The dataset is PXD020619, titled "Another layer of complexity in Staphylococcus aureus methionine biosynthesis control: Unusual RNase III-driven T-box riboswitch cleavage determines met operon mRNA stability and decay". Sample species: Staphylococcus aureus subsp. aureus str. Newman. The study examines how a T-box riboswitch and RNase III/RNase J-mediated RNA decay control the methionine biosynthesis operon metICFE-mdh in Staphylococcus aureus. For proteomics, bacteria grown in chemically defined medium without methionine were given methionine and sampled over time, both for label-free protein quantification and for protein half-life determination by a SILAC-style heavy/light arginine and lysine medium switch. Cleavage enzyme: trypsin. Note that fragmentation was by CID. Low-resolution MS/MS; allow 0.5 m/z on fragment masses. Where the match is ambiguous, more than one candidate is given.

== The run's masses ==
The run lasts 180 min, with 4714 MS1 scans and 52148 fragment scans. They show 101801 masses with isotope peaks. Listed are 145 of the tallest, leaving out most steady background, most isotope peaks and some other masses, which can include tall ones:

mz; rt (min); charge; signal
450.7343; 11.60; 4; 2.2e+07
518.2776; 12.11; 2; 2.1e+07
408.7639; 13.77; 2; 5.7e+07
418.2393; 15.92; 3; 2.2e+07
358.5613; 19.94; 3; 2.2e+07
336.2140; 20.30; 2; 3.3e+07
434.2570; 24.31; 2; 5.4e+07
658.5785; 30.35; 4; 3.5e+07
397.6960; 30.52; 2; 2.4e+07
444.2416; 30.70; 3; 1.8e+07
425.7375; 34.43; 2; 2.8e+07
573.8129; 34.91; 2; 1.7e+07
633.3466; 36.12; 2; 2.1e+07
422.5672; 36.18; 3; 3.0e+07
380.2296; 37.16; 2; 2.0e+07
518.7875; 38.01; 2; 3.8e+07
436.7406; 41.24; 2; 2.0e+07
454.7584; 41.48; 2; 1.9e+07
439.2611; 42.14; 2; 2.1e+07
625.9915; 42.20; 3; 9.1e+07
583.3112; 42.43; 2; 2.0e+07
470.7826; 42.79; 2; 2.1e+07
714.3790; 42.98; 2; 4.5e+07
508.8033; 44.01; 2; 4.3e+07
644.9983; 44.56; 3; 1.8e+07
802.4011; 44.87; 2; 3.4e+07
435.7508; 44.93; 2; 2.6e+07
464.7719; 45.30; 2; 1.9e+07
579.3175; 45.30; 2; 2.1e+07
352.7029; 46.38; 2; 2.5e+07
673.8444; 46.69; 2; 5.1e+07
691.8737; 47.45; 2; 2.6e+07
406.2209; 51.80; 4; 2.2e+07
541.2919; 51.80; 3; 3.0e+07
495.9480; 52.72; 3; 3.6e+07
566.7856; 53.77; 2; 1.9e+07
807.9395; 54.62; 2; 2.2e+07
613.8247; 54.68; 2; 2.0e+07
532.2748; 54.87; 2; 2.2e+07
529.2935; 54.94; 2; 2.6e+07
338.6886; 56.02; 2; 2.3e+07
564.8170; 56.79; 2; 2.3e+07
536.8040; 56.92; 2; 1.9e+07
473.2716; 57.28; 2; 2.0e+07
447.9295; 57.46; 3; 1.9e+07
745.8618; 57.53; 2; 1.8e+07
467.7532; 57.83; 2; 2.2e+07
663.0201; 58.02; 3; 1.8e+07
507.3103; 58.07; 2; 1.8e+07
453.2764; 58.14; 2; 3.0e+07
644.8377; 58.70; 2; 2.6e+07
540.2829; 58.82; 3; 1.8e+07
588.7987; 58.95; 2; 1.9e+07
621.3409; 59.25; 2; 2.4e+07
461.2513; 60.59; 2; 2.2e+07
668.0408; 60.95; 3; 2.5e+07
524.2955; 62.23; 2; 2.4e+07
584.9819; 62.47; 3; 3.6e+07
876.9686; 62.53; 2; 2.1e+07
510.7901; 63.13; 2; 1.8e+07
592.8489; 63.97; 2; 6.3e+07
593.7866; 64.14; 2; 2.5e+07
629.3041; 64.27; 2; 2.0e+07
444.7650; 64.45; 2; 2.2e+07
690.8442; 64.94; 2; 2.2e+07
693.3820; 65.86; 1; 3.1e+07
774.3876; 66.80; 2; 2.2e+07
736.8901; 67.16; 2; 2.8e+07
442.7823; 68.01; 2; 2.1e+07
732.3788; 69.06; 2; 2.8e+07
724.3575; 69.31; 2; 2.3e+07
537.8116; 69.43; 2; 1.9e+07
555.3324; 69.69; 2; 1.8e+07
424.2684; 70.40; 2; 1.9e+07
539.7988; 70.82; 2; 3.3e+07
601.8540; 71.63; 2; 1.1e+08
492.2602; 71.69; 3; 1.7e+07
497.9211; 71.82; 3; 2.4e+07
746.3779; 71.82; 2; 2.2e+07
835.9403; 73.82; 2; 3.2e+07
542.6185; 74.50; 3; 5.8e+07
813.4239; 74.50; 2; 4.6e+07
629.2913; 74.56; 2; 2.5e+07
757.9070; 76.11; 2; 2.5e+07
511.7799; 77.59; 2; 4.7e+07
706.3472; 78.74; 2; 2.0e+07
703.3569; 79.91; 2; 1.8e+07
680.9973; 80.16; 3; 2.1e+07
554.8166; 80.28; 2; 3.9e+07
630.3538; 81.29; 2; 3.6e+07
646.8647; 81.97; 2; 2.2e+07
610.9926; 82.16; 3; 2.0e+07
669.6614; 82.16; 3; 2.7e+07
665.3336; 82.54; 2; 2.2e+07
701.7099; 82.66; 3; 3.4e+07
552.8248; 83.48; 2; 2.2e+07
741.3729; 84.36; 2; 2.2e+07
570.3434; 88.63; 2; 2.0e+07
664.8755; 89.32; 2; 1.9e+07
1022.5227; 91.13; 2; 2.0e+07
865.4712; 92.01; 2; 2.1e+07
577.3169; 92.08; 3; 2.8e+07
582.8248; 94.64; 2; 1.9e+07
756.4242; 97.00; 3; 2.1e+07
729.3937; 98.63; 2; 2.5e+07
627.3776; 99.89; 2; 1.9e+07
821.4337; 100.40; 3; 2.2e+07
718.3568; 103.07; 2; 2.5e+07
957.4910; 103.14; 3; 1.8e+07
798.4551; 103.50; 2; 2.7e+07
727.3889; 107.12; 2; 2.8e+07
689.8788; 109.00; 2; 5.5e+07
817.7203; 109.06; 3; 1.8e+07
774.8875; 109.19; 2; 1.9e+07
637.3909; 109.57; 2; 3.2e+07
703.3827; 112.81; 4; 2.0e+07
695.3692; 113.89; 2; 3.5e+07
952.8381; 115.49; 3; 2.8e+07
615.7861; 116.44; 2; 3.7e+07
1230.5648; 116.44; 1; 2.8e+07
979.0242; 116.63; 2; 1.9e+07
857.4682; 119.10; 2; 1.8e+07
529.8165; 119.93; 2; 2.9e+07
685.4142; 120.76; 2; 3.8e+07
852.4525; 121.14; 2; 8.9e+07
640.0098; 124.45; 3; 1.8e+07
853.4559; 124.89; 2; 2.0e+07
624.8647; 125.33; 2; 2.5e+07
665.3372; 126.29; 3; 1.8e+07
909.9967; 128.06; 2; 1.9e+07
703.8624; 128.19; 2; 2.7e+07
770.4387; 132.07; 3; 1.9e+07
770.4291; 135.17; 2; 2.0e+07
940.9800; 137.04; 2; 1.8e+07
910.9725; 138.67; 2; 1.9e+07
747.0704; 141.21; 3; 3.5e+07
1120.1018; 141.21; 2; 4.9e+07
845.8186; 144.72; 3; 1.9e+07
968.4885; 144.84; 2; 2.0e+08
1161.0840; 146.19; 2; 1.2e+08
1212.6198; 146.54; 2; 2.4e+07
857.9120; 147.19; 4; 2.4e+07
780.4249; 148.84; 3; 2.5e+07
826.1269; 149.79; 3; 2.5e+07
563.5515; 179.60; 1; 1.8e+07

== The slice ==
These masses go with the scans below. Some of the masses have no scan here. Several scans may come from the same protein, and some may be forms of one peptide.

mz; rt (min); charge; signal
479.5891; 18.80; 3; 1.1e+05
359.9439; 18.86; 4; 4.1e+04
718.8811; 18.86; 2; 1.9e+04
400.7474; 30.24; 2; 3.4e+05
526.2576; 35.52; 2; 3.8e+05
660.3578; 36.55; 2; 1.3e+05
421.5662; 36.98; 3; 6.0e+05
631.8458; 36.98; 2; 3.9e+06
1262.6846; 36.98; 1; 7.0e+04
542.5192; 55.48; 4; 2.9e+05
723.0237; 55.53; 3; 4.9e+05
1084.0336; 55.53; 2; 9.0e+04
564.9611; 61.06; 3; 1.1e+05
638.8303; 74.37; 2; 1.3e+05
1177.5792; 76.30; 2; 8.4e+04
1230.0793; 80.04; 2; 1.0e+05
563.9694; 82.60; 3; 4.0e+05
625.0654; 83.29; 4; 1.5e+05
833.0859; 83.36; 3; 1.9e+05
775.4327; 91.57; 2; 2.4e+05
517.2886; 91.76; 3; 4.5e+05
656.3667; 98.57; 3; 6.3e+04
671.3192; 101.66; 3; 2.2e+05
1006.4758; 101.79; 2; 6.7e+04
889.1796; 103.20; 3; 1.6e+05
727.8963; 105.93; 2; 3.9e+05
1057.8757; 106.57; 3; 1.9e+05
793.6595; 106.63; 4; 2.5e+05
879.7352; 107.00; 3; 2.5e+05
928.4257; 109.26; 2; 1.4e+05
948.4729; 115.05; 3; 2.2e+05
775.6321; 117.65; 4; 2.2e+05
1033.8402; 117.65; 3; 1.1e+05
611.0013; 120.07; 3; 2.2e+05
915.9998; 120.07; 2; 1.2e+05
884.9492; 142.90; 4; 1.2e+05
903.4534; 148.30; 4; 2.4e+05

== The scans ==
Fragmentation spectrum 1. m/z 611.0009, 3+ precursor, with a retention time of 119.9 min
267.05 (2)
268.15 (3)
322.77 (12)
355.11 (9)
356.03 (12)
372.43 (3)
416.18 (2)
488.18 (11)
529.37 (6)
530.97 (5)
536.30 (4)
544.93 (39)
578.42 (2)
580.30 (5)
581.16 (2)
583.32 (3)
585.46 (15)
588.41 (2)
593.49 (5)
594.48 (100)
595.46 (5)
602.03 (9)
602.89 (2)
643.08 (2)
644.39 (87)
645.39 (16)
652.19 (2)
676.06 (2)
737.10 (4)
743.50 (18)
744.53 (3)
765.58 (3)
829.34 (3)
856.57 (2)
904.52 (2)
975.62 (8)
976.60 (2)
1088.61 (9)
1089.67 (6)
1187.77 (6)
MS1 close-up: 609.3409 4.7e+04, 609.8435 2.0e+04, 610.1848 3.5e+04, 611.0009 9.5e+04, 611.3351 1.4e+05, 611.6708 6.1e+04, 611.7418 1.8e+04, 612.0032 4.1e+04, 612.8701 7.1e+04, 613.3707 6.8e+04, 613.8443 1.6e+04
Candidate sequences:
1) RFSIEGVDALVPMLQR - 90%
From: 2-oxoglutarate dehydrogenase E1 component (odhA, A6QGW6)
Interpreted peaks: y5^2+ = 322.77; y6^2+ = 372.43; b9^2+ = 488.18; y4-18 = 529.37; b10^2+ = 544.93; b11-18^2+ = 585.46; b11^2+ = 594.48; y5 = 644.39; y5 iso1 = 645.39; y6 = 743.50; y6 iso1 = 744.53; y7 = 856.57; b8 = 904.52; b9 = 975.62; b9 iso1 = 976.60; b10 = 1088.61; b10 iso1 = 1089.67; b11 = 1187.77

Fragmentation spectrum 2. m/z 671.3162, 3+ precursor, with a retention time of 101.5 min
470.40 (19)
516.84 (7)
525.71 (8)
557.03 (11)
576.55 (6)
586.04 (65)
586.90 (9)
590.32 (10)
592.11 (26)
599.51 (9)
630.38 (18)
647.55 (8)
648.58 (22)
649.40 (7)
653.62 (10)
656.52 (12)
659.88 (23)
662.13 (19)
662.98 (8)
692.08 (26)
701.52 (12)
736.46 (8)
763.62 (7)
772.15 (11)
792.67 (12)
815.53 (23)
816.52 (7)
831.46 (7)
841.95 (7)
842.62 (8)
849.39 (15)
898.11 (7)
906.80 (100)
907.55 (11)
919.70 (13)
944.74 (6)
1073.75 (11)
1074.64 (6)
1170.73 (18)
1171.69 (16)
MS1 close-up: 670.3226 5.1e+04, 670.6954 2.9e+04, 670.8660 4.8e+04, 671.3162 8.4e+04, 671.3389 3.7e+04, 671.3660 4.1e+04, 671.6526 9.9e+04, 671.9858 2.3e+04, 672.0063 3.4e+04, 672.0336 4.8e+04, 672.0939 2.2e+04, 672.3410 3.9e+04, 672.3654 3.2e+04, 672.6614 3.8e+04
Candidate sequences:
1) RYDDWINSFNAC(+57.02)PVVR - 90%
From: Uncharacterized protein (NWMN_0518, A0A0H3K765)
Interpreted peaks: y4 = 470.40; b8^2+ or y9^2+ = 525.71; b9-18^2+ = 590.32; b9^2+ = 599.51; y5 = 630.38; b10-18^2+ = 647.55; b10^2+ = 656.52; b11^2+ = 692.08; y6 = 701.52; b5 = 736.46; b12^2+ = 772.15; y7 = 815.53; y7 iso1 = 816.52; b6-18 = 831.46; b6 = 849.39; b15^2+ or y15-18^2+ = 919.70

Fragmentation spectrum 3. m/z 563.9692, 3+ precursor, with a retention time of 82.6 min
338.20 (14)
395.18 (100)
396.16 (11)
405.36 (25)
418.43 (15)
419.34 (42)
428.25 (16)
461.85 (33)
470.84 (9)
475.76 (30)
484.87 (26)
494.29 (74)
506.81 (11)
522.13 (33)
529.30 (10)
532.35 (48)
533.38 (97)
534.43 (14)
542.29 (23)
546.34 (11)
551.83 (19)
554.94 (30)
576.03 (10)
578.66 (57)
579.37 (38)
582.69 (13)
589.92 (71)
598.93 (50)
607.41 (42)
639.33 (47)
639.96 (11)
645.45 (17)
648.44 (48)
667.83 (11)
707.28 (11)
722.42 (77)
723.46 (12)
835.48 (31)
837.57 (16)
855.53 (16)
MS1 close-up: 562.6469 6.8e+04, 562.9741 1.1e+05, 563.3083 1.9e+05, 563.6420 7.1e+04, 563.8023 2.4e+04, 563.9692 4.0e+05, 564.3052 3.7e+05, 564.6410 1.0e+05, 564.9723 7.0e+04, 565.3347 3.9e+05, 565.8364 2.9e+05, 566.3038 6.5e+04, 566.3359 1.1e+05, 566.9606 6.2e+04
Candidate sequences:
1) EFHKDVVIDLVGYR - 99%
From: 2-oxoglutarate dehydrogenase E1 component (odhA, A6QGW6)
Interpreted peaks: y2 = 338.20; y3 = 395.18; y7^2+ = 418.43; b7^2+ = 428.25; b8^2+ = 484.87; y4 = 494.29; b4 or b9^2+ = 542.29; b10^2+ = 598.93; y5 = 607.41; b11^2+ = 648.44; b12-18^2+ = 667.83; y12^2+ = 707.28; y6 = 722.42; y6 iso1 = 723.46; y7 = 835.48; b7 = 855.53

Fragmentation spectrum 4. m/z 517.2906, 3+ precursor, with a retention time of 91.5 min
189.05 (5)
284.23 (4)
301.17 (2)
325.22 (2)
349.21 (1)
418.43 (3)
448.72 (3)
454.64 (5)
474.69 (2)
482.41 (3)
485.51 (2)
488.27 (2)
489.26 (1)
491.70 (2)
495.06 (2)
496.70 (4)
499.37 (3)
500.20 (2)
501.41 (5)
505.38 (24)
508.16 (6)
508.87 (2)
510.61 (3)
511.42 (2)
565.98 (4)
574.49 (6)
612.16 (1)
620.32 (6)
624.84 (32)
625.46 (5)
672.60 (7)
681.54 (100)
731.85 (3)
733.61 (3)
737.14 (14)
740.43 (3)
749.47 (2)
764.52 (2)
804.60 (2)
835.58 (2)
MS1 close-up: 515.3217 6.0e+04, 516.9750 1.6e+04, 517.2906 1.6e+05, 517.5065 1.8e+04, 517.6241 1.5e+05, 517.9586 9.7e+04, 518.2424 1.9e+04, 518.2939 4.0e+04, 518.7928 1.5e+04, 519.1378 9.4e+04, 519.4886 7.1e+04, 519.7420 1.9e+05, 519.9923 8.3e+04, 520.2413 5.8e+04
Candidate sequences:
1) STLTQALADKLNFK - 99%
From: Uncharacterized protein (NWMN_0518, A0A0H3K765)
Interpreted peaks: b2 = 189.05; b3-18 = 284.23; y5^2+ = 325.22; y7^2+ = 418.43; y8^2+ = 474.69; y11^2+ = 624.84; y12^2+ = 681.54; y13^2+ = 731.85

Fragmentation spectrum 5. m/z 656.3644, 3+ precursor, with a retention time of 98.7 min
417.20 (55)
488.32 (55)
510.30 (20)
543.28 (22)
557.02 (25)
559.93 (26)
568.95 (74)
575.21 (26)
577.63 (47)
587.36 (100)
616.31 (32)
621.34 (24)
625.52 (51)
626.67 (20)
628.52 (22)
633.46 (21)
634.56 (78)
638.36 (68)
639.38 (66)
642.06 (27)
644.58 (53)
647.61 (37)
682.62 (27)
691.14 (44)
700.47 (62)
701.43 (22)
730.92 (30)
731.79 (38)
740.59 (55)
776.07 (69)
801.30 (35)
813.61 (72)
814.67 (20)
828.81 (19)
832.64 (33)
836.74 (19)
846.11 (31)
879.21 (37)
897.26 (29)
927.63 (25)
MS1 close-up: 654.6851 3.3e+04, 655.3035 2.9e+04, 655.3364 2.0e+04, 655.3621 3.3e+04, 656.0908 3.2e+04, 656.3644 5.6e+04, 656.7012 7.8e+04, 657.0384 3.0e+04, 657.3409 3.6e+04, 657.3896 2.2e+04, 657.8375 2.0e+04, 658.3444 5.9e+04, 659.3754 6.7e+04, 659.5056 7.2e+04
Candidate sequences:
1) EALAKNPDESVLLVAIER - 90%
From: 2-oxoglutarate dehydrogenase E1 component (odhA, A6QGW6)
Interpreted peaks: y3 = 417.20; y4 = 488.32; y5 = 587.36; b12^2+ = 634.56; b13^2+ = 691.14; y6 = 700.47; y6 iso1 = 701.43; b14^2+ = 740.59; b15^2+ = 776.07; y7 = 813.61; y7 iso1 = 814.67; b16^2+ = 832.64; b17^2+ = 897.26

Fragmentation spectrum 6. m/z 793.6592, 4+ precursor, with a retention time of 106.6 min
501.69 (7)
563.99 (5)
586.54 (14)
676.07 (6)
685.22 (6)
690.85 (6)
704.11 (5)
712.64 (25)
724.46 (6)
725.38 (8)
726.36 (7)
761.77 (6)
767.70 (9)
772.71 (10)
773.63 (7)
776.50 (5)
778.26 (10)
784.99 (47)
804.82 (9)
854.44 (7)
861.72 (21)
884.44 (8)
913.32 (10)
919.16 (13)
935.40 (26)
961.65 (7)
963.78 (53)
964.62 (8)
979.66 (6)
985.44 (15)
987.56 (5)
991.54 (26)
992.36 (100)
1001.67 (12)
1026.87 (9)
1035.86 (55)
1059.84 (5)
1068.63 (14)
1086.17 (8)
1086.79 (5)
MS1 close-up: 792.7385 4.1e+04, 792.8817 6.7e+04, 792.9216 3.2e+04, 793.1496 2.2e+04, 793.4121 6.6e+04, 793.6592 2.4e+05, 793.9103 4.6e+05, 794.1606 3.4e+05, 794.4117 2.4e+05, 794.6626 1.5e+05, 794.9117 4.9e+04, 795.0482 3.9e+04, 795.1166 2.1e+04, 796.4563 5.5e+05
Candidate sequences:
1) TVAKPIDEFTSGGFEPILTESYQADKVTK - 90%
From: 2-oxoglutarate dehydrogenase E1 component (odhA, A6QGW6)
Interpreted peaks: y19^3+ = 690.85; b7 = 725.38; b8 = 854.44; y15^2+ = 861.72; y16^2+ or y8-17 = 935.40; y17^2+ = 963.78; y18^2+ = 992.36; b9 = 1001.67; y19^2+ = 1035.86; y20^2+ = 1086.17

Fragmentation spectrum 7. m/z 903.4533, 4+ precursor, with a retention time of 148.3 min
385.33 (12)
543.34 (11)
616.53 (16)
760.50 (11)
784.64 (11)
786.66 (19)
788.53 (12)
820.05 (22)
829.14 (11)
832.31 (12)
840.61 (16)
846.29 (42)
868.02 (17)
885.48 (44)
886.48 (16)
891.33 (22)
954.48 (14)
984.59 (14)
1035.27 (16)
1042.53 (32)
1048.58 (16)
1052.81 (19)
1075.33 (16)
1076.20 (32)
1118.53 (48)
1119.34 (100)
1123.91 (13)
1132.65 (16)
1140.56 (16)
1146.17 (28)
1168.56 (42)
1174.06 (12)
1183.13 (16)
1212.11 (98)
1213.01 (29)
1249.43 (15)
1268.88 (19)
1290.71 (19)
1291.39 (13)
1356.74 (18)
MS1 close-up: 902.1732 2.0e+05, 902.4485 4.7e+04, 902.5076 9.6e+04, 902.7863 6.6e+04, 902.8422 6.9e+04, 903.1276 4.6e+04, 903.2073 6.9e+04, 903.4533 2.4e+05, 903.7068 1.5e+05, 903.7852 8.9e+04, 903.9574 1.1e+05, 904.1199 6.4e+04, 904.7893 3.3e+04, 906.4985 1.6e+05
Candidate sequences:
1) HEPFN(+0.98)KEDGLVDWAQAEQLAFATILQDGTPIR - 55%
2) HEPFNKEDGLVDWAQ(+0.98)AEQLAFATILQDGTPIR - 15%
3) other - 30%
The site of the modification is ambiguous.
From: 2-oxoglutarate dehydrogenase E1 component (odhA, A6QGW6), if the peptide is right
Interpreted peaks, assuming the first: y3 = 385.33; y5 = 543.34; y7 = 786.66; b17^2+ = 984.59; b28^3+ = 1042.53; b18^2+ = 1048.58; b29^3+ = 1076.20; b20^2+ or a10 = 1140.56; b10 = 1168.56; b22^2+ or b11-18 = 1249.43; b23-18^2+ = 1291.39; b24^2+ = 1356.74

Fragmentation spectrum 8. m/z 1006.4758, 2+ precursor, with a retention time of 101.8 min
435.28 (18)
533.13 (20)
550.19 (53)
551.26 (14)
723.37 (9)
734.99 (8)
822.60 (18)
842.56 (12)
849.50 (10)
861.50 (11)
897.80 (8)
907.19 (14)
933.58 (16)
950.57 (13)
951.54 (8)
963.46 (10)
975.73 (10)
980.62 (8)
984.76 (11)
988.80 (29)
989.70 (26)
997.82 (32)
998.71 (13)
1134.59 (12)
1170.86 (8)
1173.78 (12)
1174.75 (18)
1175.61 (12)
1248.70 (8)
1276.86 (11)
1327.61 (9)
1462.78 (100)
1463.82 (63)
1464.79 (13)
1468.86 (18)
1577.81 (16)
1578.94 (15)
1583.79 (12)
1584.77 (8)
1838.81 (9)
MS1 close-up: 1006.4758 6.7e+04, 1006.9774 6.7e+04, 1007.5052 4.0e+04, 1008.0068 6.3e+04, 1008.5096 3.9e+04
Candidate sequences:
1) RYDDWINSFNAC(+57.02)PVVR - 90%
From: Uncharacterized protein (NWMN_0518, A0A0H3K765)
Interpreted peaks: b3 = 435.28; b4-17 = 533.13; b4 = 550.19; b4 iso1 = 551.26; b6 = 849.50; b7 = 963.46; prec-18^2+ = 997.82; y11 = 1276.86; y12 = 1462.78; y12 iso1 = 1463.82; y13 = 1577.81; y13 iso1 = 1578.94; y15-17 = 1838.81

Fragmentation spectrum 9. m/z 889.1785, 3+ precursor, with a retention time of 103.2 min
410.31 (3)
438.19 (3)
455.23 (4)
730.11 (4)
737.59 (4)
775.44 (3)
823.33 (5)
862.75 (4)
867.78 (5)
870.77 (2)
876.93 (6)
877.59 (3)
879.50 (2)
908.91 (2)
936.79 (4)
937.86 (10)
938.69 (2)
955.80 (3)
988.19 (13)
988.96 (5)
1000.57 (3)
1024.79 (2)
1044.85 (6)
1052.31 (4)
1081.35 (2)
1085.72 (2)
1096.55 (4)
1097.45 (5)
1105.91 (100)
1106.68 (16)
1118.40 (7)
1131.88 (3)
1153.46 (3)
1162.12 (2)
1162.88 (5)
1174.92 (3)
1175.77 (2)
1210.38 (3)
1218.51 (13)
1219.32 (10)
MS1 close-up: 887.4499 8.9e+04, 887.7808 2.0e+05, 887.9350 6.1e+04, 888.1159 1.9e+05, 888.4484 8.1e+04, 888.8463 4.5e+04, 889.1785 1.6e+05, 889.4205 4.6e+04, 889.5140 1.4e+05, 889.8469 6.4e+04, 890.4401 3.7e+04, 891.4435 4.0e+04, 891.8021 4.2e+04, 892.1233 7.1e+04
Candidate sequences: not identified

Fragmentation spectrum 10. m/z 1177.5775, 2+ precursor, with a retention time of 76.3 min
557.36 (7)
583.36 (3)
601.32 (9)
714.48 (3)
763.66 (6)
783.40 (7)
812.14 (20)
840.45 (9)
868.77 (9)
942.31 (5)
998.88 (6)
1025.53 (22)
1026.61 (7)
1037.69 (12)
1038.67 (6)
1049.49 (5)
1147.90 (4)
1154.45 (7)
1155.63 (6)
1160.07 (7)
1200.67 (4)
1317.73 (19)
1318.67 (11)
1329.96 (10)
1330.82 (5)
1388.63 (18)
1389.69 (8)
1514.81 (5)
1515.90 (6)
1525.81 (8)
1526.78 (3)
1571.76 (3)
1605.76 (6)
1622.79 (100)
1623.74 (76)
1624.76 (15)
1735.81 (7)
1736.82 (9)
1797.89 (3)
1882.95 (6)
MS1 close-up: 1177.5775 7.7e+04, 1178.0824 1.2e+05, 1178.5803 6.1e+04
Candidate sequences:
1) SGLTLFLPHAYEGQGPEHSSAR - 99%
From: 2-oxoglutarate dehydrogenase E1 component (odhA, A6QGW6)
Interpreted peaks: y5 = 557.36; b6-18 = 601.32; b7-18 = 714.48; y14^2+ = 763.66; y7 = 783.40; y15^2+ = 812.14; y8 = 840.45; y16^2+ = 868.77; y17^2+ = 942.31; y18^2+ = 998.88; y10 = 1025.53; y10 iso1 = 1026.61; b10 = 1037.69; b10 iso1 = 1038.67; y11 = 1154.45; y11 iso1 = 1155.63; b11 = 1200.67; y12 = 1317.73; y12 iso1 = 1318.67; b12 = 1329.96; b12 iso1 = 1330.82; y13 = 1388.63; y13 iso1 = 1389.69; b14 = 1514.81; y14 = 1525.81; y14 iso1 = 1526.78; b15 = 1571.76; y15-17 = 1605.76; y15 = 1622.79; y15 iso1 = 1623.74; y16 = 1735.81; y16 iso1 = 1736.82; b17 = 1797.89; y17 = 1882.95

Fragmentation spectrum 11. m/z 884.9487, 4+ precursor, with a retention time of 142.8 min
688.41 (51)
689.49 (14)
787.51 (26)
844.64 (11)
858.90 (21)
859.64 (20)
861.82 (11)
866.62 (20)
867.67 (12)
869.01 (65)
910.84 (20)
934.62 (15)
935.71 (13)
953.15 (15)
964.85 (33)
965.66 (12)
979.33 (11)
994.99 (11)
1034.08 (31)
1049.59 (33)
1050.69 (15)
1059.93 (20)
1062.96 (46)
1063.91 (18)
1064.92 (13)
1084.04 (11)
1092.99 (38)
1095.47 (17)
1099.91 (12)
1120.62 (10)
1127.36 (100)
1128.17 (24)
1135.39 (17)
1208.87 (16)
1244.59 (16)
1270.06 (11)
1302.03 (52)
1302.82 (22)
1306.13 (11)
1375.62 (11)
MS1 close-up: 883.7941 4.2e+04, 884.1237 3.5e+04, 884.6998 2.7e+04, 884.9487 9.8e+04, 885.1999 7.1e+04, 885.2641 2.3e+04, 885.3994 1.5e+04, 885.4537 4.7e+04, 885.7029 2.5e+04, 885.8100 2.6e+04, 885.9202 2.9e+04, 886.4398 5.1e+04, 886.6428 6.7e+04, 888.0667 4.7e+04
Candidate sequences: no peptide assigned

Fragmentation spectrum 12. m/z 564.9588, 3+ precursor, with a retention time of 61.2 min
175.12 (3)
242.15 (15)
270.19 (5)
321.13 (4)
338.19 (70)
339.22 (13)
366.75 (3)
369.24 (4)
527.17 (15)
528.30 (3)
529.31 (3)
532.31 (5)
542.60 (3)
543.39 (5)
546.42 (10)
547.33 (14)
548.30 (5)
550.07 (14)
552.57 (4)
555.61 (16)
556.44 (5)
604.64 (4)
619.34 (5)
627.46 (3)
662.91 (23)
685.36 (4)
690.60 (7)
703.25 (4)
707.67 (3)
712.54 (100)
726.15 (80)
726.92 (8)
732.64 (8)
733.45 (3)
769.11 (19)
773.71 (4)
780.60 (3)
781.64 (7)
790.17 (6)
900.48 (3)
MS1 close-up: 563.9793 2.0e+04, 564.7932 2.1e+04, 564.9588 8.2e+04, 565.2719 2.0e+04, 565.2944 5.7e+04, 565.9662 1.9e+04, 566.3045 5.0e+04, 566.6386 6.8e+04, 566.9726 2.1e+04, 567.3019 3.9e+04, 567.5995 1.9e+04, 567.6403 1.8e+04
Candidate sequences:
1) (+57.02)-VLVADKYDLSYHGR - 85%
2) other - 15%
From: 2-oxoglutarate dehydrogenase E1 component (odhA, A6QGW6)
Interpreted peaks: y1 = 175.12; a2 = 242.15; b2 = 270.19; y6^2+ = 366.75; y4 = 532.31; y5 = 619.34; y10^2+ = 627.46; b11^2+ or y11^2+ = 662.91; y12^2+ = 712.54; y13^2+ = 769.11

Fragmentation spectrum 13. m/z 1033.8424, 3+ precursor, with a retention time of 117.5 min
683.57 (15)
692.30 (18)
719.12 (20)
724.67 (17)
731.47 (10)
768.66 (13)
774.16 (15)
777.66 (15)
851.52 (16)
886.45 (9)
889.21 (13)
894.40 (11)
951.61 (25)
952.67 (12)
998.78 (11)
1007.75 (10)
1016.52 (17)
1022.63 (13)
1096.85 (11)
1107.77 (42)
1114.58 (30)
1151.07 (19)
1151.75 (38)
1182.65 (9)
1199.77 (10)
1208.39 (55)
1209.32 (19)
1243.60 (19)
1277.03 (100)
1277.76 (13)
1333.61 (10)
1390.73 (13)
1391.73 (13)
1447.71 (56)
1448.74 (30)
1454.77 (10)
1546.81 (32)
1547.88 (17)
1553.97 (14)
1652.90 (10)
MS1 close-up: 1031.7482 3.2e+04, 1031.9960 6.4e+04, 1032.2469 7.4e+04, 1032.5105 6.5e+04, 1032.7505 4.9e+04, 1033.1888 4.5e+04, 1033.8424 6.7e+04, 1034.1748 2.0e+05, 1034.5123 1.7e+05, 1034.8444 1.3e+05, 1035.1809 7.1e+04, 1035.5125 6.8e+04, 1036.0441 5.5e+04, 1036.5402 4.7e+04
Candidate sequences:
1) ATFDIHNSPLSEAAVVGFEYGYNVENKK - 99%
From: 2-oxoglutarate dehydrogenase E1 component (odhA, A6QGW6)
Interpreted peaks: b13^2+ = 692.30; b14-18^2+ = 719.12; y12^2+ = 724.67; y6 = 731.47; b15-18^2+ = 768.66; y13^2+ = 774.16; b15^2+ = 777.66; y23^3+ = 851.52; b8 = 886.45; y24^3+ = 889.21; y16^2+ or y7 = 894.40; y8 = 951.61; y8 iso1 = 952.67; y20^2+ = 1107.77; y9 = 1114.58; y21^2+ = 1151.07; y22^2+ = 1208.39; y10 = 1243.60; y23^2+ = 1277.03; y24^2+ = 1333.61; y11 = 1390.73; y11 iso1 = 1391.73; y12 = 1447.71; y12 iso1 = 1448.74; b14 = 1454.77; y13 = 1546.81; y13 iso1 = 1547.88; b16 = 1652.90

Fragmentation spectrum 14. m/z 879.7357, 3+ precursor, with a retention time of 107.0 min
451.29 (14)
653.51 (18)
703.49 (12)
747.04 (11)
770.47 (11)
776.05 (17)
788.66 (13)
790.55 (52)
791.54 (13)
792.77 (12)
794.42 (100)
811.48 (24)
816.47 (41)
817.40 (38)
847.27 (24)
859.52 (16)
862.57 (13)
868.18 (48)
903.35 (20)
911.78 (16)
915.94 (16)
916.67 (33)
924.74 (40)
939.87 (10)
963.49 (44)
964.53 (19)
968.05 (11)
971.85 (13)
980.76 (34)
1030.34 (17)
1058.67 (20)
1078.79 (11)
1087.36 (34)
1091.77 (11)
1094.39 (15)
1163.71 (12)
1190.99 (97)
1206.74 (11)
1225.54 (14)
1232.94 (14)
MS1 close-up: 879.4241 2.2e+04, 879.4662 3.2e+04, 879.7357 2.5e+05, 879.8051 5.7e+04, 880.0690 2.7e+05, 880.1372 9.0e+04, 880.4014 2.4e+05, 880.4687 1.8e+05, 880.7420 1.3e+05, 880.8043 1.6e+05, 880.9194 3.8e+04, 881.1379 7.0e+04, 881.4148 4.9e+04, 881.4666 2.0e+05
Candidate sequences:
1) TSFENVEHNPYLDKFYSDFER - 99%
From: Uncharacterized protein (NWMN_0518, A0A0H3K765)
Interpreted peaks: y3 = 451.29; y5 = 653.51; y12^2+ = 790.55; y6 = 816.47; b15^2+ = 911.78; y14^2+ = 915.94; y7 = 963.49; y7 iso1 = 964.53; y15^2+ = 980.76; y16^2+ = 1030.34; b9 = 1058.67; y17^2+ = 1087.36; y8 = 1091.77; b18^2+ = 1094.39; y9 = 1206.74; y19^2+ = 1225.54

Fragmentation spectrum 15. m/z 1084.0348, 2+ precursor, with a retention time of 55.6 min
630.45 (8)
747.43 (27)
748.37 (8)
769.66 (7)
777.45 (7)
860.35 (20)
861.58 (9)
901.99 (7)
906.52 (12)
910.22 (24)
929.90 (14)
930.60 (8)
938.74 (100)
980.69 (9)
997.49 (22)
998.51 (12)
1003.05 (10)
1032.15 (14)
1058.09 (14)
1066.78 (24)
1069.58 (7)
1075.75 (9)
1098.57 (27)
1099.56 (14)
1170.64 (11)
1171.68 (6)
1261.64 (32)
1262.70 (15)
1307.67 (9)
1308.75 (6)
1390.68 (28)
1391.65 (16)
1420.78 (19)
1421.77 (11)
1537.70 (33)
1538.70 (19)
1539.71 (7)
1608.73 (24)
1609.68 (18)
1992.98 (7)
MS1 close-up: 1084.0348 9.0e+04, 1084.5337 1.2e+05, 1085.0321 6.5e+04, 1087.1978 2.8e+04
Candidate sequences:
1) YKGPIAFEYTHINNNTER - 99%
From: 2-oxoglutarate dehydrogenase E1 component (odhA, A6QGW6)
Interpreted peaks: b6 = 630.45; y6 = 747.43; y6 iso1 = 748.37; y12^2+ = 769.66; b7 = 777.45; y7 = 860.35; b8 = 906.52; y15^2+ = 910.22; y16^2+ = 938.74; y8 = 997.49; y8 iso1 = 998.51; b9 = 1069.58; y9 = 1098.57; y9 iso1 = 1099.56; b10 = 1170.64; b10 iso1 = 1171.68; y10 = 1261.64; y10 iso1 = 1262.70; b11 = 1307.67; b11 iso1 = 1308.75; y11 = 1390.68; y11 iso1 = 1391.65; b12 = 1420.78; b12 iso1 = 1421.77; y12 = 1537.70; y12 iso1 = 1538.70; y13 = 1608.73; y13 iso1 = 1609.68; b17 = 1992.98

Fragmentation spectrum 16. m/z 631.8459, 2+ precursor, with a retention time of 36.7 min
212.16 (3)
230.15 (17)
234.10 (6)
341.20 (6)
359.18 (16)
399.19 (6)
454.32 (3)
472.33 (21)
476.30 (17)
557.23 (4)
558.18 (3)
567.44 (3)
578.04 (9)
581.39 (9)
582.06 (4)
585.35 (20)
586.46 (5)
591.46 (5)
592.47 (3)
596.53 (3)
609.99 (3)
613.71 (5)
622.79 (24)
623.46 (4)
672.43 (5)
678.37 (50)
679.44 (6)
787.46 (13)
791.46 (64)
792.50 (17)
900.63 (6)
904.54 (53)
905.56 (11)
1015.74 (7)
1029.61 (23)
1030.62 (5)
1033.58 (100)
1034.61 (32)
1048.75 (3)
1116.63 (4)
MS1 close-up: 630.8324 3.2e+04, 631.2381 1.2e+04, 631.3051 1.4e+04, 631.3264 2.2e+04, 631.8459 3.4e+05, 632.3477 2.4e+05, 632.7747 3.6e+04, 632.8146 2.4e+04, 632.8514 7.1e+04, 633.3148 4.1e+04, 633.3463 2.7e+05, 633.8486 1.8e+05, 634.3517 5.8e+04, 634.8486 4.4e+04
Candidate sequences:
1) TKEIISDIESK - 99%
From: Uncharacterized protein (NWMN_1861, A0A0H3K9B0)
Interpreted peaks: b2-18 = 212.16; b2 = 230.15; y2 = 234.10; b3-18 = 341.20; b3 = 359.18; b4-18 = 454.32; b4 = 472.33; y4 = 476.30; b5-18 = 567.44; y10^2+ = 581.39; b5 = 585.35; b5 iso1 = 586.46; y5 = 591.46; y5 iso1 = 592.47; prec-18^2+ = 622.79; b6 = 672.43; y6 = 678.37; y6 iso1 = 679.44; b7 = 787.46; y7 = 791.46; y7 iso1 = 792.50; b8 = 900.63; y8 = 904.54; y8 iso1 = 905.56; b9 = 1029.61; b9 iso1 = 1030.62; y9 = 1033.58; y9 iso1 = 1034.61; b10 = 1116.63

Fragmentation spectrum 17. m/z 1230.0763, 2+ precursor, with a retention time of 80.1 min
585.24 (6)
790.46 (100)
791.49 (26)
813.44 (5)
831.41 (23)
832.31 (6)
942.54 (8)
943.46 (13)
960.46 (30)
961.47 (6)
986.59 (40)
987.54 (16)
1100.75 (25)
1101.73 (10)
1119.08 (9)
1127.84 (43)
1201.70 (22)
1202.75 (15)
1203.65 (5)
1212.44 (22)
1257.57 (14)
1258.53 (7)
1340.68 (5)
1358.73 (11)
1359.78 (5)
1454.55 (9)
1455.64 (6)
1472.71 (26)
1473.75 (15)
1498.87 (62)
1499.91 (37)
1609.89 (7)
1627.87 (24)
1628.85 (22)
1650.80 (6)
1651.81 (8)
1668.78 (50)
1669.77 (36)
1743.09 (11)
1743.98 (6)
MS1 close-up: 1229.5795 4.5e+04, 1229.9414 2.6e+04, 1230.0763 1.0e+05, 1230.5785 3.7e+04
Candidate sequences:
1) FGHNEMDEPSITNPVPYQNIR isolated at M+1 - 90%
From: 2-oxoglutarate dehydrogenase E1 component (odhA, A6QGW6)
Interpreted peaks: b5 = 585.24; y6 = 790.46; y6 iso1 = 791.49; b7-18 = 813.44; b7 = 831.41; b7 iso1 = 832.31; b8-18 = 942.54; b8-17 = 943.46; b8 = 960.46; b8 iso1 = 961.47; y8 = 986.59; y8 iso1 = 987.54; y9 = 1100.75; y9 iso1 = 1101.73; y19^2+ = 1127.84; y10 = 1201.70; y10 iso1 = 1202.75; b11 = 1257.57; b11 iso1 = 1258.53; b12-18 = 1340.68; b12 = 1358.73; b12 iso1 = 1359.78; b13-18 = 1454.55; b13 = 1472.71; b13 iso1 = 1473.75; y13 = 1498.87; y13 iso1 = 1499.91; y14-18 = 1609.89; y14 = 1627.87; y14 iso1 = 1628.85; b15-18 = 1650.80; b15-17 = 1651.81; b15 = 1668.78; b15 iso1 = 1669.77; y15 = 1743.09; y15 iso1 = 1743.98

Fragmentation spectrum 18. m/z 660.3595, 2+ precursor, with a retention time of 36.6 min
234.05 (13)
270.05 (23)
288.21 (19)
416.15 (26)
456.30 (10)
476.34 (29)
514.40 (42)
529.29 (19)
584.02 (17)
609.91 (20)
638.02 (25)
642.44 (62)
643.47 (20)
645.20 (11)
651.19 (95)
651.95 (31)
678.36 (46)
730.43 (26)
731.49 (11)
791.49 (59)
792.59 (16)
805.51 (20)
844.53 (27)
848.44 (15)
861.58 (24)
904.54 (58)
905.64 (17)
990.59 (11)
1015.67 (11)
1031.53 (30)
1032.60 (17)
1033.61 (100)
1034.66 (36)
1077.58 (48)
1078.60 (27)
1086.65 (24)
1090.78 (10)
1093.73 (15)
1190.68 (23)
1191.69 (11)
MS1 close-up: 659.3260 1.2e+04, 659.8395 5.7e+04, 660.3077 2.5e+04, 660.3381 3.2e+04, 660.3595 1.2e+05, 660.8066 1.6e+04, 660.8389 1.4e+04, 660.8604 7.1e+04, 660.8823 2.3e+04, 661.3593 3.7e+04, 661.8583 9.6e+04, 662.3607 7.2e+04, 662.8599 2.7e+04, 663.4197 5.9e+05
Candidate sequences:
1) TK(+57.02)EIISDIESK - 45%
2) (+57.02)-TKEIISDIESK - 25%
3) other - 30%
The site of the modification is ambiguous.
From: Uncharacterized protein (NWMN_1861, A0A0H3K9B0), if the peptide is right
Interpreted peaks, assuming the first: b3 = 416.15; y4 = 476.34; b4 = 529.29; y10^2+ = 609.91; b5 = 642.44; b5 iso1 = 643.47; prec-18^2+ = 651.19; y6 = 678.36; y7 = 791.49; y7 iso1 = 792.59; b7 = 844.53; y8 = 904.54; y8 iso1 = 905.64; y9-18 = 1015.67; y9 = 1033.61; y9 iso1 = 1034.66; b9 = 1086.65

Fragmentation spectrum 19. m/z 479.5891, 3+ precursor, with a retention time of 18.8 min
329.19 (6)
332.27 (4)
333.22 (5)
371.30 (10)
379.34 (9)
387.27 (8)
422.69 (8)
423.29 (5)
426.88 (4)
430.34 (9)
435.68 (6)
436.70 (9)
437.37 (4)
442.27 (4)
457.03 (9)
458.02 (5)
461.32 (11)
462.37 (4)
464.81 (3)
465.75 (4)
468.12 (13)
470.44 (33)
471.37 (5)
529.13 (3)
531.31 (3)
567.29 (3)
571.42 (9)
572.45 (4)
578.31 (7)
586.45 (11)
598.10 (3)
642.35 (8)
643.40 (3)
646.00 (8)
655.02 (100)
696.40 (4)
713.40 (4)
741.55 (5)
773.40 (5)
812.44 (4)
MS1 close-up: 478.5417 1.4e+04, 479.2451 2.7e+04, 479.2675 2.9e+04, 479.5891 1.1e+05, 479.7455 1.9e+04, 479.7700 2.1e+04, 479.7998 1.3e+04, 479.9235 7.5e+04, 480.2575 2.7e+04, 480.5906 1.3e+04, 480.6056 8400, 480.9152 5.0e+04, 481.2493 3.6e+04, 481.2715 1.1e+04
Candidate sequences:
1) KHDSVEYVFGKK - 99%
From: 2-oxoglutarate dehydrogenase E1 component (odhA, A6QGW6)
Interpreted peaks: y3 = 332.27; y6^2+ = 371.30; b7^2+ = 430.34; y7^2+ = 435.68; y4-18 = 461.32; y4-18 iso1 = 462.37; b4 = 468.12; b5 = 567.29; y5 = 578.31; y10^2+ = 586.45; b11^2+ or y11-18^2+ = 646.00; y11^2+ = 655.02; b6 = 696.40

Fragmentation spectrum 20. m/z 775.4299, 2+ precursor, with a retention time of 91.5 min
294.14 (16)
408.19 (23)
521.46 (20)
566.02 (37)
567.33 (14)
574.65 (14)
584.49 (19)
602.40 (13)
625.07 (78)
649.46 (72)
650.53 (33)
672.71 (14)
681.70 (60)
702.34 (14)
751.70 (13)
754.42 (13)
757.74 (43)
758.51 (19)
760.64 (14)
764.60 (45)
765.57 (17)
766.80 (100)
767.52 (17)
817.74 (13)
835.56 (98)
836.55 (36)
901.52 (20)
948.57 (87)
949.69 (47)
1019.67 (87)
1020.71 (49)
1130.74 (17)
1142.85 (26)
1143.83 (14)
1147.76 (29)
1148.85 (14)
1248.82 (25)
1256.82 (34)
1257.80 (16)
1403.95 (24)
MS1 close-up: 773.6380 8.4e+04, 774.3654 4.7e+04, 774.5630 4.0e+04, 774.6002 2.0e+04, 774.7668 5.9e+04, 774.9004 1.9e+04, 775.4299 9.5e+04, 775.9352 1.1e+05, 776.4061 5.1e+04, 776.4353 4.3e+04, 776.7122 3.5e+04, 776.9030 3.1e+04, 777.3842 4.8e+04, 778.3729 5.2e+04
Candidate sequences:
1) STLTQALADKLNFK - 99%
From: Uncharacterized protein (NWMN_0518, A0A0H3K765)
Interpreted peaks: y2 = 294.14; y3 = 408.19; y4 = 521.46; y10^2+ = 574.65; b6-18 = 584.49; b6 = 602.40; y11^2+ = 625.07; y5 = 649.46; y5 iso1 = 650.53; y12-18^2+ = 672.71; y12^2+ = 681.70; y6 = 764.60; y6 iso1 = 765.57; prec-18^2+ = 766.80; y7 = 835.56; y7 iso1 = 836.55; b9 = 901.52; y8 = 948.57; y8 iso1 = 949.69; y9 = 1019.67; y9 iso1 = 1020.71; y10-17 = 1130.74; b11 = 1142.85; b11 iso1 = 1143.83; y10 = 1147.76; y10 iso1 = 1148.85; y11 = 1248.82; b12 = 1256.82; b12 iso1 = 1257.80; b13 = 1403.95

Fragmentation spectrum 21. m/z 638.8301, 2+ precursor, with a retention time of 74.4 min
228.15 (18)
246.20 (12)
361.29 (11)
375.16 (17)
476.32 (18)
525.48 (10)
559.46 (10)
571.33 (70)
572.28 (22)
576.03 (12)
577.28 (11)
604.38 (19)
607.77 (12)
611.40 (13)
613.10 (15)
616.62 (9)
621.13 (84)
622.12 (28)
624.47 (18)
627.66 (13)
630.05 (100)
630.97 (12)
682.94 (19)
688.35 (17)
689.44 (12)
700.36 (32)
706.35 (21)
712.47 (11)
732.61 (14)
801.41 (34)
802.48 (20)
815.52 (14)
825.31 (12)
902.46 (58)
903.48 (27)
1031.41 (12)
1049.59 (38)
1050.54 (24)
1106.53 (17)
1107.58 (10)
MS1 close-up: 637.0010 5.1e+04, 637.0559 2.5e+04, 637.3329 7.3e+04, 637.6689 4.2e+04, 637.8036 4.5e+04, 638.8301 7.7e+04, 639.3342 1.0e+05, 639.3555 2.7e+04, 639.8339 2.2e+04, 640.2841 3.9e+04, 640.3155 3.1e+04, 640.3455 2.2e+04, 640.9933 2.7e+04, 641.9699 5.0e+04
Candidate sequences:
1) (+57.02)-IGFTTEPIDAR - 85%
2) other - 15%
From: 2-oxoglutarate dehydrogenase E1 component (odhA, A6QGW6)
Interpreted peaks: b2 = 228.15; y2 = 246.20; y3 = 361.29; b3 = 375.16; b4 = 476.32; y9^2+ = 525.48; y5 = 571.33; y5 iso1 = 572.28; b5 = 577.28; prec-18^2+ = 630.05; b6-18 = 688.35; y6 = 700.36; b6 = 706.35; y7 = 801.41; y7 iso1 = 802.48; y8 = 902.46; y8 iso1 = 903.48; b9 = 1031.41; y9 = 1049.59; y9 iso1 = 1050.54; y10 = 1106.53; y10 iso1 = 1107.58

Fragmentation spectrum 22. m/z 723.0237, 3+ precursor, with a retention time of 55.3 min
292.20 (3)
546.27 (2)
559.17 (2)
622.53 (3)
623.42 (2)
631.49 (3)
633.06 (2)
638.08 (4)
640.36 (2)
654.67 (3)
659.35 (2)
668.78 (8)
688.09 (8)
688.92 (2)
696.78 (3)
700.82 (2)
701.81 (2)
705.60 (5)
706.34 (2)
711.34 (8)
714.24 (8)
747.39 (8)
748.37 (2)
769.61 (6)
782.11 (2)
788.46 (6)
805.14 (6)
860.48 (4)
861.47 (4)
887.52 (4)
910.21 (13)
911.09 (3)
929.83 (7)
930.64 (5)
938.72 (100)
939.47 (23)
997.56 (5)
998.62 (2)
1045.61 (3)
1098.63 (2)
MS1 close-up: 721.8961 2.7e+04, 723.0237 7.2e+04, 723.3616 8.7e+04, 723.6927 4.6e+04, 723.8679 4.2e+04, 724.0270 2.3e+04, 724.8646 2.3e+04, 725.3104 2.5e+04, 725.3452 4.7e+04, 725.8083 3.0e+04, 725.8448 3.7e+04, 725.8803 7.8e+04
The same neutral mass as scan 15, in a different charge state and at about the same time. The peaks in common include that scan's y6, y7, y8, y9, y12^2+, y15^2+ and y16^2+.
Candidate sequences:
1) YKGPIAFEYTHINNNTER - 99%
From: 2-oxoglutarate dehydrogenase E1 component (odhA, A6QGW6)
Interpreted peaks: b2 = 292.20; y10^2+ = 631.49; y17^3+ = 668.78; y6 = 747.39; y6 iso1 = 748.37; y12^2+ = 769.61; y13^2+ = 805.14; y7 = 860.48; y15^2+ = 910.21; y16^2+ = 938.72; y8 = 997.56; y8 iso1 = 998.62; y9 = 1098.63

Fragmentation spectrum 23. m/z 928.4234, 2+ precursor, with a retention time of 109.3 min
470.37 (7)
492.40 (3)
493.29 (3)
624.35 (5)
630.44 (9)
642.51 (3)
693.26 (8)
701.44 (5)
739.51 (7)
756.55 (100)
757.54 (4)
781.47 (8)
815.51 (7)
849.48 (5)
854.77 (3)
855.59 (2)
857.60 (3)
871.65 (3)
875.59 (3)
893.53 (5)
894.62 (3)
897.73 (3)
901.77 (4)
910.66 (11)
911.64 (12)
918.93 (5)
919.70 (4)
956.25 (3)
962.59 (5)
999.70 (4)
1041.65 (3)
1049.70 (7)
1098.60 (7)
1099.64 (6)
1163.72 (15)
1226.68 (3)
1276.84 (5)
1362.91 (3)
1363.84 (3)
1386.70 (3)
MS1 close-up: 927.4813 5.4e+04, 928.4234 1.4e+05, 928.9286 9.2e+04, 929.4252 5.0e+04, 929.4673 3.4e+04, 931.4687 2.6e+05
Relative to scan 2, the neutral mass is about 156.09 Da lighter. Recurring here: scan 2's y4, y5, y6 and y7. Moved by the same mass: scan 2's b6 to 693.26 (b5 here).
Candidate sequences:
1) YDDWINSFNAC(+57.02)PVVR - 99%
From: Uncharacterized protein (NWMN_0518, A0A0H3K765)
Interpreted peaks: y4 = 470.37; y5 = 630.44; b5 = 693.26; y6 = 701.44; y7 = 815.51; y8 = 962.59; b8 = 1041.65; y9 = 1049.70; y10 = 1163.72; b10 = 1226.68; y11 = 1276.84; b11 = 1386.70

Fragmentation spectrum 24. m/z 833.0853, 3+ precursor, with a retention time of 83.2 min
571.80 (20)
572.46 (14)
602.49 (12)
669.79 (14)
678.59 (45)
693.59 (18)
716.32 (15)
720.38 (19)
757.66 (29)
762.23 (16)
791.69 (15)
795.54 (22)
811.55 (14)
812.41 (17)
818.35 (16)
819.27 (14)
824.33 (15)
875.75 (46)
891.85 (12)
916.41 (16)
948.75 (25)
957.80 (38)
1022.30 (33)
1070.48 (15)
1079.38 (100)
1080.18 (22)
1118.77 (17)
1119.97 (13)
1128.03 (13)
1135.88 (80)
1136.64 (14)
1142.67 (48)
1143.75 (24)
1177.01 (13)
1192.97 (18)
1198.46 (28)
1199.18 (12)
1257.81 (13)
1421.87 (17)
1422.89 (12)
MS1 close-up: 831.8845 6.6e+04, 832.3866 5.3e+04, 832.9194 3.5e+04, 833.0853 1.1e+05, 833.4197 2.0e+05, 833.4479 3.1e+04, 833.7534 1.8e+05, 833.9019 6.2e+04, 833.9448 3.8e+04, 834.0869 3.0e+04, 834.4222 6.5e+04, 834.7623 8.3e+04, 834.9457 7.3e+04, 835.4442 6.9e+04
Candidate sequences:
1) ININEYDIHKDPESLNPMINK - 99%
From: Uncharacterized protein (NWMN_0518, A0A0H3K765)
Interpreted peaks: y10^2+ = 571.80; y5 = 602.49; b11^2+ = 678.59; y12^2+ = 693.59; y6 = 716.32; y19^3+ = 757.66; y13^2+ = 762.23; b13^2+ = 791.69; y20^3+ = 795.54; y7-17 = 812.41; y14^2+ = 818.35; y15^2+ = 875.75; b15^2+ = 891.85; y8 = 916.41; b16^2+ or y16-18^2+ = 948.75; y16^2+ = 957.80; y17^2+ = 1022.30; y18^2+ = 1079.38; y19^2+ = 1135.88; y10 = 1142.67; y10 iso1 = 1143.75; y20^2+ = 1192.97

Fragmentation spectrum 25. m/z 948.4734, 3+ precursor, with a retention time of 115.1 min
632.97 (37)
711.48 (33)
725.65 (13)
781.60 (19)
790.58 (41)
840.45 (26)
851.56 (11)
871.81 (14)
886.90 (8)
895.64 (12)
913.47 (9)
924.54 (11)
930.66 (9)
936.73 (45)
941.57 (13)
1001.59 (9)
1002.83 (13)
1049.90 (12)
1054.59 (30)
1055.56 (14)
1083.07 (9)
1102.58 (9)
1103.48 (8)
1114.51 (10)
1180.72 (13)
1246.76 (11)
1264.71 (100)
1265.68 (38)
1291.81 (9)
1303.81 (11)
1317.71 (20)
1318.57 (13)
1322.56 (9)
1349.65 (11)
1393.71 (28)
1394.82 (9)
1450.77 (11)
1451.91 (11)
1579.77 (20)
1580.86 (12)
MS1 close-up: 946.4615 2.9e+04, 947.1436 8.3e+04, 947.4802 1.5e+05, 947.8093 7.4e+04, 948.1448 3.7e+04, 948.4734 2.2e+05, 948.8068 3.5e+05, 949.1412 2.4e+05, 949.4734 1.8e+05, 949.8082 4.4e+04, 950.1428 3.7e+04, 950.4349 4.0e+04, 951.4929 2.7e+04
Candidate sequences:
1) TVAKPIDEFTSGGFEPILTESYQADK - 99%
From: 2-oxoglutarate dehydrogenase E1 component (odhA, A6QGW6)
Interpreted peaks: y11^2+ = 632.97; y6 = 711.48; b15-18^2+ = 781.60; b15^2+ = 790.58; y7 = 840.45; y16^2+ = 871.81; b17^2+ = 895.64; y8-17 = 924.54; y8 = 941.57; b9 = 1001.59; b19^2+ = 1002.83; y9 = 1054.59; y9 iso1 = 1055.56; b10 = 1102.58; b12 = 1246.76; y11 = 1264.71; y11 iso1 = 1265.68; b24^2+ = 1291.81; b13 = 1303.81; y24^2+ = 1322.56; y12 = 1393.71; y12 iso1 = 1394.82; b14 = 1450.77; b14 iso1 = 1451.91; b15 = 1579.77; b15 iso1 = 1580.86

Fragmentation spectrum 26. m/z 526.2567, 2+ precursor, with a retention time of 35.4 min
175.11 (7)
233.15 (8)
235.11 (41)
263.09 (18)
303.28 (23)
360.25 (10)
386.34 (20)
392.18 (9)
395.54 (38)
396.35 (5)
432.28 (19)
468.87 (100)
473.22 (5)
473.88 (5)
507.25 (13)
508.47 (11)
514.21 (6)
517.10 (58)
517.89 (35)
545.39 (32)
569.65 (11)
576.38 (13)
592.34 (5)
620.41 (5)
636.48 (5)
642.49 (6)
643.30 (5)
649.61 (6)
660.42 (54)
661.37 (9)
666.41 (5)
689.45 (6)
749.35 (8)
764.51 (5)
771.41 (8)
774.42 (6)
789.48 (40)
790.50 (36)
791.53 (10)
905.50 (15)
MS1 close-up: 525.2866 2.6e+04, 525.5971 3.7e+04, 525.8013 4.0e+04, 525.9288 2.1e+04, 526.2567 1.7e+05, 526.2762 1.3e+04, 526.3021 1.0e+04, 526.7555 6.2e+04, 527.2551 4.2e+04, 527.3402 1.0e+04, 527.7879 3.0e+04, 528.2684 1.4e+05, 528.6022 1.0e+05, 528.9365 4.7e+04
Candidate sequences:
1) DFEDIERK - 99%
From: Uncharacterized protein (NWMN_1861, A0A0H3K9B0)
Interpreted peaks: a2 = 235.11; b2 = 263.09; y2 = 303.28; y6-18^2+ = 386.34; b3 = 392.18; y6^2+ = 395.54; y3 = 432.28; y7^2+ = 468.87; b4 = 507.25; prec-18^2+ = 517.10; y4 = 545.39; a5 = 592.34; b5 = 620.41; y5-18 = 642.49; y5 = 660.42; y5 iso1 = 661.37; b6 = 749.35; y6-18 = 771.41; y6 = 789.48; b7 = 905.50

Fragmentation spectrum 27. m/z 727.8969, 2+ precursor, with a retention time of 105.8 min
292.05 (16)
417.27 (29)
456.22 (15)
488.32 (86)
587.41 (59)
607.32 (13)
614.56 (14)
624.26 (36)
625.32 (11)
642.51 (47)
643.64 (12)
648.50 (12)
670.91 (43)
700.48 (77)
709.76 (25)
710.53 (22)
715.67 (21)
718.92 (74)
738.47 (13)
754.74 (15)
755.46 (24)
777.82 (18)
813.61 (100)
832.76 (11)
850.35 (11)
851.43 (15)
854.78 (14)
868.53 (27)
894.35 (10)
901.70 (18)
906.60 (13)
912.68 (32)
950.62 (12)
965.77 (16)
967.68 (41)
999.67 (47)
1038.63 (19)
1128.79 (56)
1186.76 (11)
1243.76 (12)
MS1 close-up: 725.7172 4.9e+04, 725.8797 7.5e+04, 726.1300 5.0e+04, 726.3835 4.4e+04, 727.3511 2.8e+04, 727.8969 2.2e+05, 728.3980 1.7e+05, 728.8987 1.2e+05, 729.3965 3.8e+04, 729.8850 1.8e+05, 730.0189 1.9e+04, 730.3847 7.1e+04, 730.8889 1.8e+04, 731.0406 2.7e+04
Against scan 5, this peptide measures about 512.29 Da lighter. Shared peaks include that scan's y3, y4, y5, y6 and y7.
Candidate sequences:
1) NPDESVLLVAIER - 99%
From: 2-oxoglutarate dehydrogenase E1 component (odhA, A6QGW6)
Interpreted peaks: y3 = 417.27; b4 = 456.22; y4 = 488.32; y5 = 587.41; b6-18 = 624.26; b6 = 642.51; b6 iso1 = 643.64; y12^2+ = 670.91; y6 = 700.48; prec-18^2+ = 718.92; b7-17 = 738.47; b7 = 755.46; y7 = 813.61; b8-17 = 851.43; b8 = 868.53; y8 = 912.68; b9-17 = 950.62; b9 = 967.68; y9 = 999.67; b10 = 1038.63; y10 = 1128.79; y11 = 1243.76

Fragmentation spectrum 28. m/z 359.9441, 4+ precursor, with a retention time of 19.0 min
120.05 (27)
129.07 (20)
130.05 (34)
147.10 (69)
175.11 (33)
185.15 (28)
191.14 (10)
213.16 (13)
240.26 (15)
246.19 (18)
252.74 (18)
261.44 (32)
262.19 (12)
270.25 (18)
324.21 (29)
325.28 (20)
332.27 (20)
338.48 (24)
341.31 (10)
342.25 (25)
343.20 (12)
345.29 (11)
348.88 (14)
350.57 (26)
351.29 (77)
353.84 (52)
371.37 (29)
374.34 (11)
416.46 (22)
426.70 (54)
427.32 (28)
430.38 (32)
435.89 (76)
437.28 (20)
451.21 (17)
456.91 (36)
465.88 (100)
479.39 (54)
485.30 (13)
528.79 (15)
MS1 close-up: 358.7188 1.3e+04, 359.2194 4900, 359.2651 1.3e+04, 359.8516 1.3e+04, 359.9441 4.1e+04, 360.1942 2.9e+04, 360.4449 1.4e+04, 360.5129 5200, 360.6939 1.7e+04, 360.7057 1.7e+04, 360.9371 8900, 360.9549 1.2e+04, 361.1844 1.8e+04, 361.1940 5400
Same neutral mass as scan 19, at another charge and at about the same time. The peaks in common include scan 19's b7^2+, y3, y6^2+ and y7^2+.
Candidate sequences:
1) KHDSVEYVFGKK - 99%
From: 2-oxoglutarate dehydrogenase E1 component (odhA, A6QGW6)
Interpreted peaks: immonium F = 120.05; y1 = 147.10; b3^2+ = 191.14; y3 = 332.27; b6^2+ = 348.88; y6^2+ = 371.37; b7^2+ = 430.38; y7^2+ = 435.89; b4-17 = 451.21; y4 = 479.39; y8^2+ = 485.30; y9^2+ = 528.79

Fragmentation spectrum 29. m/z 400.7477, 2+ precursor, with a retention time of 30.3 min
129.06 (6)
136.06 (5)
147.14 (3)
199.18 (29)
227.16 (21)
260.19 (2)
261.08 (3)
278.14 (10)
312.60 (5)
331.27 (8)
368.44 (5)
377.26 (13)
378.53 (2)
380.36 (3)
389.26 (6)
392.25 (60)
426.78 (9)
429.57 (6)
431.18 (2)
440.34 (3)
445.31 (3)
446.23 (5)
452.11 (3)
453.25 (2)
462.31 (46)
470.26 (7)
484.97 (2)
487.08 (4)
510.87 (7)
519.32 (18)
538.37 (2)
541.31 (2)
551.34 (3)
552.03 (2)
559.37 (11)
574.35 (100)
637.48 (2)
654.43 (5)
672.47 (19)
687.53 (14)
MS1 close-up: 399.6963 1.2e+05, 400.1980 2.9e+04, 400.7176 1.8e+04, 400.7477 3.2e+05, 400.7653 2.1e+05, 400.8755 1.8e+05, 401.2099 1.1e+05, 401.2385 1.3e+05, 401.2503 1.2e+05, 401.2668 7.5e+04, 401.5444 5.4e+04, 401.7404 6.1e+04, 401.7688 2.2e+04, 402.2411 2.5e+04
Candidate sequences:
1) IIENALK - 98%
From: 2-oxoglutarate dehydrogenase E1 component (odhA, A6QGW6) (or a close relative)
Interpreted peaks: y1-18 = 129.06; y1 = 147.14; a2 = 199.18; b2 = 227.16; y2 = 260.19; y3 = 331.27; y4 = 445.31; b4 = 470.26; b5 = 541.31; y5 = 574.35; b6-17 = 637.48; b6 = 654.43; y6 = 687.53

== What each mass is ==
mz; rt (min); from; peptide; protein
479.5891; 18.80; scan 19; KHDSVEYVFGKK; odhA
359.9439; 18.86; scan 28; KHDSVEYVFGKK; odhA
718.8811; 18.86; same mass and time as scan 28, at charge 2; KHDSVEYVFGKK; odhA
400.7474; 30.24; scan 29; IIENALK; odhA (or a close relative)
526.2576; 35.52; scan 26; DFEDIERK; Uncharacterized protein (A0A0H3K9B0)
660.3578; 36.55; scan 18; TK(+57.02)EIISDIESK (only a guess); Uncharacterized protein (A0A0H3K9B0), if the peptide is right
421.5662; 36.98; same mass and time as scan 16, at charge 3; TKEIISDIESK; Uncharacterized protein (A0A0H3K9B0)
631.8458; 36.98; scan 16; TKEIISDIESK; Uncharacterized protein (A0A0H3K9B0)
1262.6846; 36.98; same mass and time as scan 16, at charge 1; TKEIISDIESK; Uncharacterized protein (A0A0H3K9B0)
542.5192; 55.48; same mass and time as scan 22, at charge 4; YKGPIAFEYTHINNNTER; odhA
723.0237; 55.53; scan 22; YKGPIAFEYTHINNNTER; odhA
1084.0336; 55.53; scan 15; YKGPIAFEYTHINNNTER; odhA
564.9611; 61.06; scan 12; (+57.02)-VLVADKYDLSYHGR; odhA
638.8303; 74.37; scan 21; (+57.02)-IGFTTEPIDAR; odhA
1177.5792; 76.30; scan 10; SGLTLFLPHAYEGQGPEHSSAR; odhA
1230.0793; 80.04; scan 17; FGHNEMDEPSITNPVPYQNIR isolated at M+1; odhA
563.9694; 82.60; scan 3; EFHKDVVIDLVGYR; odhA
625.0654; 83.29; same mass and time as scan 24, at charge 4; ININEYDIHKDPESLNPMINK; Uncharacterized protein (A0A0H3K765)
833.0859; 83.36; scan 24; ININEYDIHKDPESLNPMINK; Uncharacterized protein (A0A0H3K765)
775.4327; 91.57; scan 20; STLTQALADKLNFK; Uncharacterized protein (A0A0H3K765)
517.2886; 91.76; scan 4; STLTQALADKLNFK; Uncharacterized protein (A0A0H3K765)
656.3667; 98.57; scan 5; EALAKNPDESVLLVAIER; odhA
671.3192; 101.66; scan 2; RYDDWINSFNAC(+57.02)PVVR; Uncharacterized protein (A0A0H3K765)
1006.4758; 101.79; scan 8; RYDDWINSFNAC(+57.02)PVVR; Uncharacterized protein (A0A0H3K765)
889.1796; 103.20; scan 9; not assigned; -
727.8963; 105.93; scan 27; NPDESVLLVAIER; odhA
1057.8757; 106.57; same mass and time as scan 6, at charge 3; TVAKPIDEFTSGGFEPILTESYQADKVTK; odhA
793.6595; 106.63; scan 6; TVAKPIDEFTSGGFEPILTESYQADKVTK; odhA
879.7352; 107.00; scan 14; TSFENVEHNPYLDKFYSDFER; Uncharacterized protein (A0A0H3K765)
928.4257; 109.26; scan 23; YDDWINSFNAC(+57.02)PVVR; Uncharacterized protein (A0A0H3K765)
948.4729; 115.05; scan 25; TVAKPIDEFTSGGFEPILTESYQADK; odhA
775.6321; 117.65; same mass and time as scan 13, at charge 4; ATFDIHNSPLSEAAVVGFEYGYNVENKK; odhA
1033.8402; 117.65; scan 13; ATFDIHNSPLSEAAVVGFEYGYNVENKK; odhA
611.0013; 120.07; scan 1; RFSIEGVDALVPMLQR; odhA
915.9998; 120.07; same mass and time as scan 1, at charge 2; RFSIEGVDALVPMLQR; odhA
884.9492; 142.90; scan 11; not assigned; -
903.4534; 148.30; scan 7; HEPFN(+0.98)KEDGLVDWAQAEQLAFATILQDGTPIR (uncertain); odhA, if the peptide is right

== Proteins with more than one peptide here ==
- Scans 1, 3, 5, 6, 10, 12, 13, 15, 17, 19, 21, 22, 25, 27, 28 and 29: 14 peptides of 2-oxoglutarate dehydrogenase E1 component (odhA, A6QGW6). These scans cover residues 145-162, 208-223, 391-401, 441-454, 456-488, 648-675, 710-731, 787-815, 829-846, 890-903 and 924-930 of its 932 residues. 1 of the peptides could also come from a close relative. Scan 7 may belong here too.
- Scans 2, 4, 8, 14, 20, 23 and 24: 5 peptides of Uncharacterized protein (NWMN_0518, A0A0H3K765). These scans cover residues 23-57 and 170-206 of its 220 residues.
- Scans 16 and 26: 2 peptides of Uncharacterized protein (NWMN_1861, A0A0H3K9B0). These scans cover residues 37-55 of its 57 residues. Scan 18 may belong here too.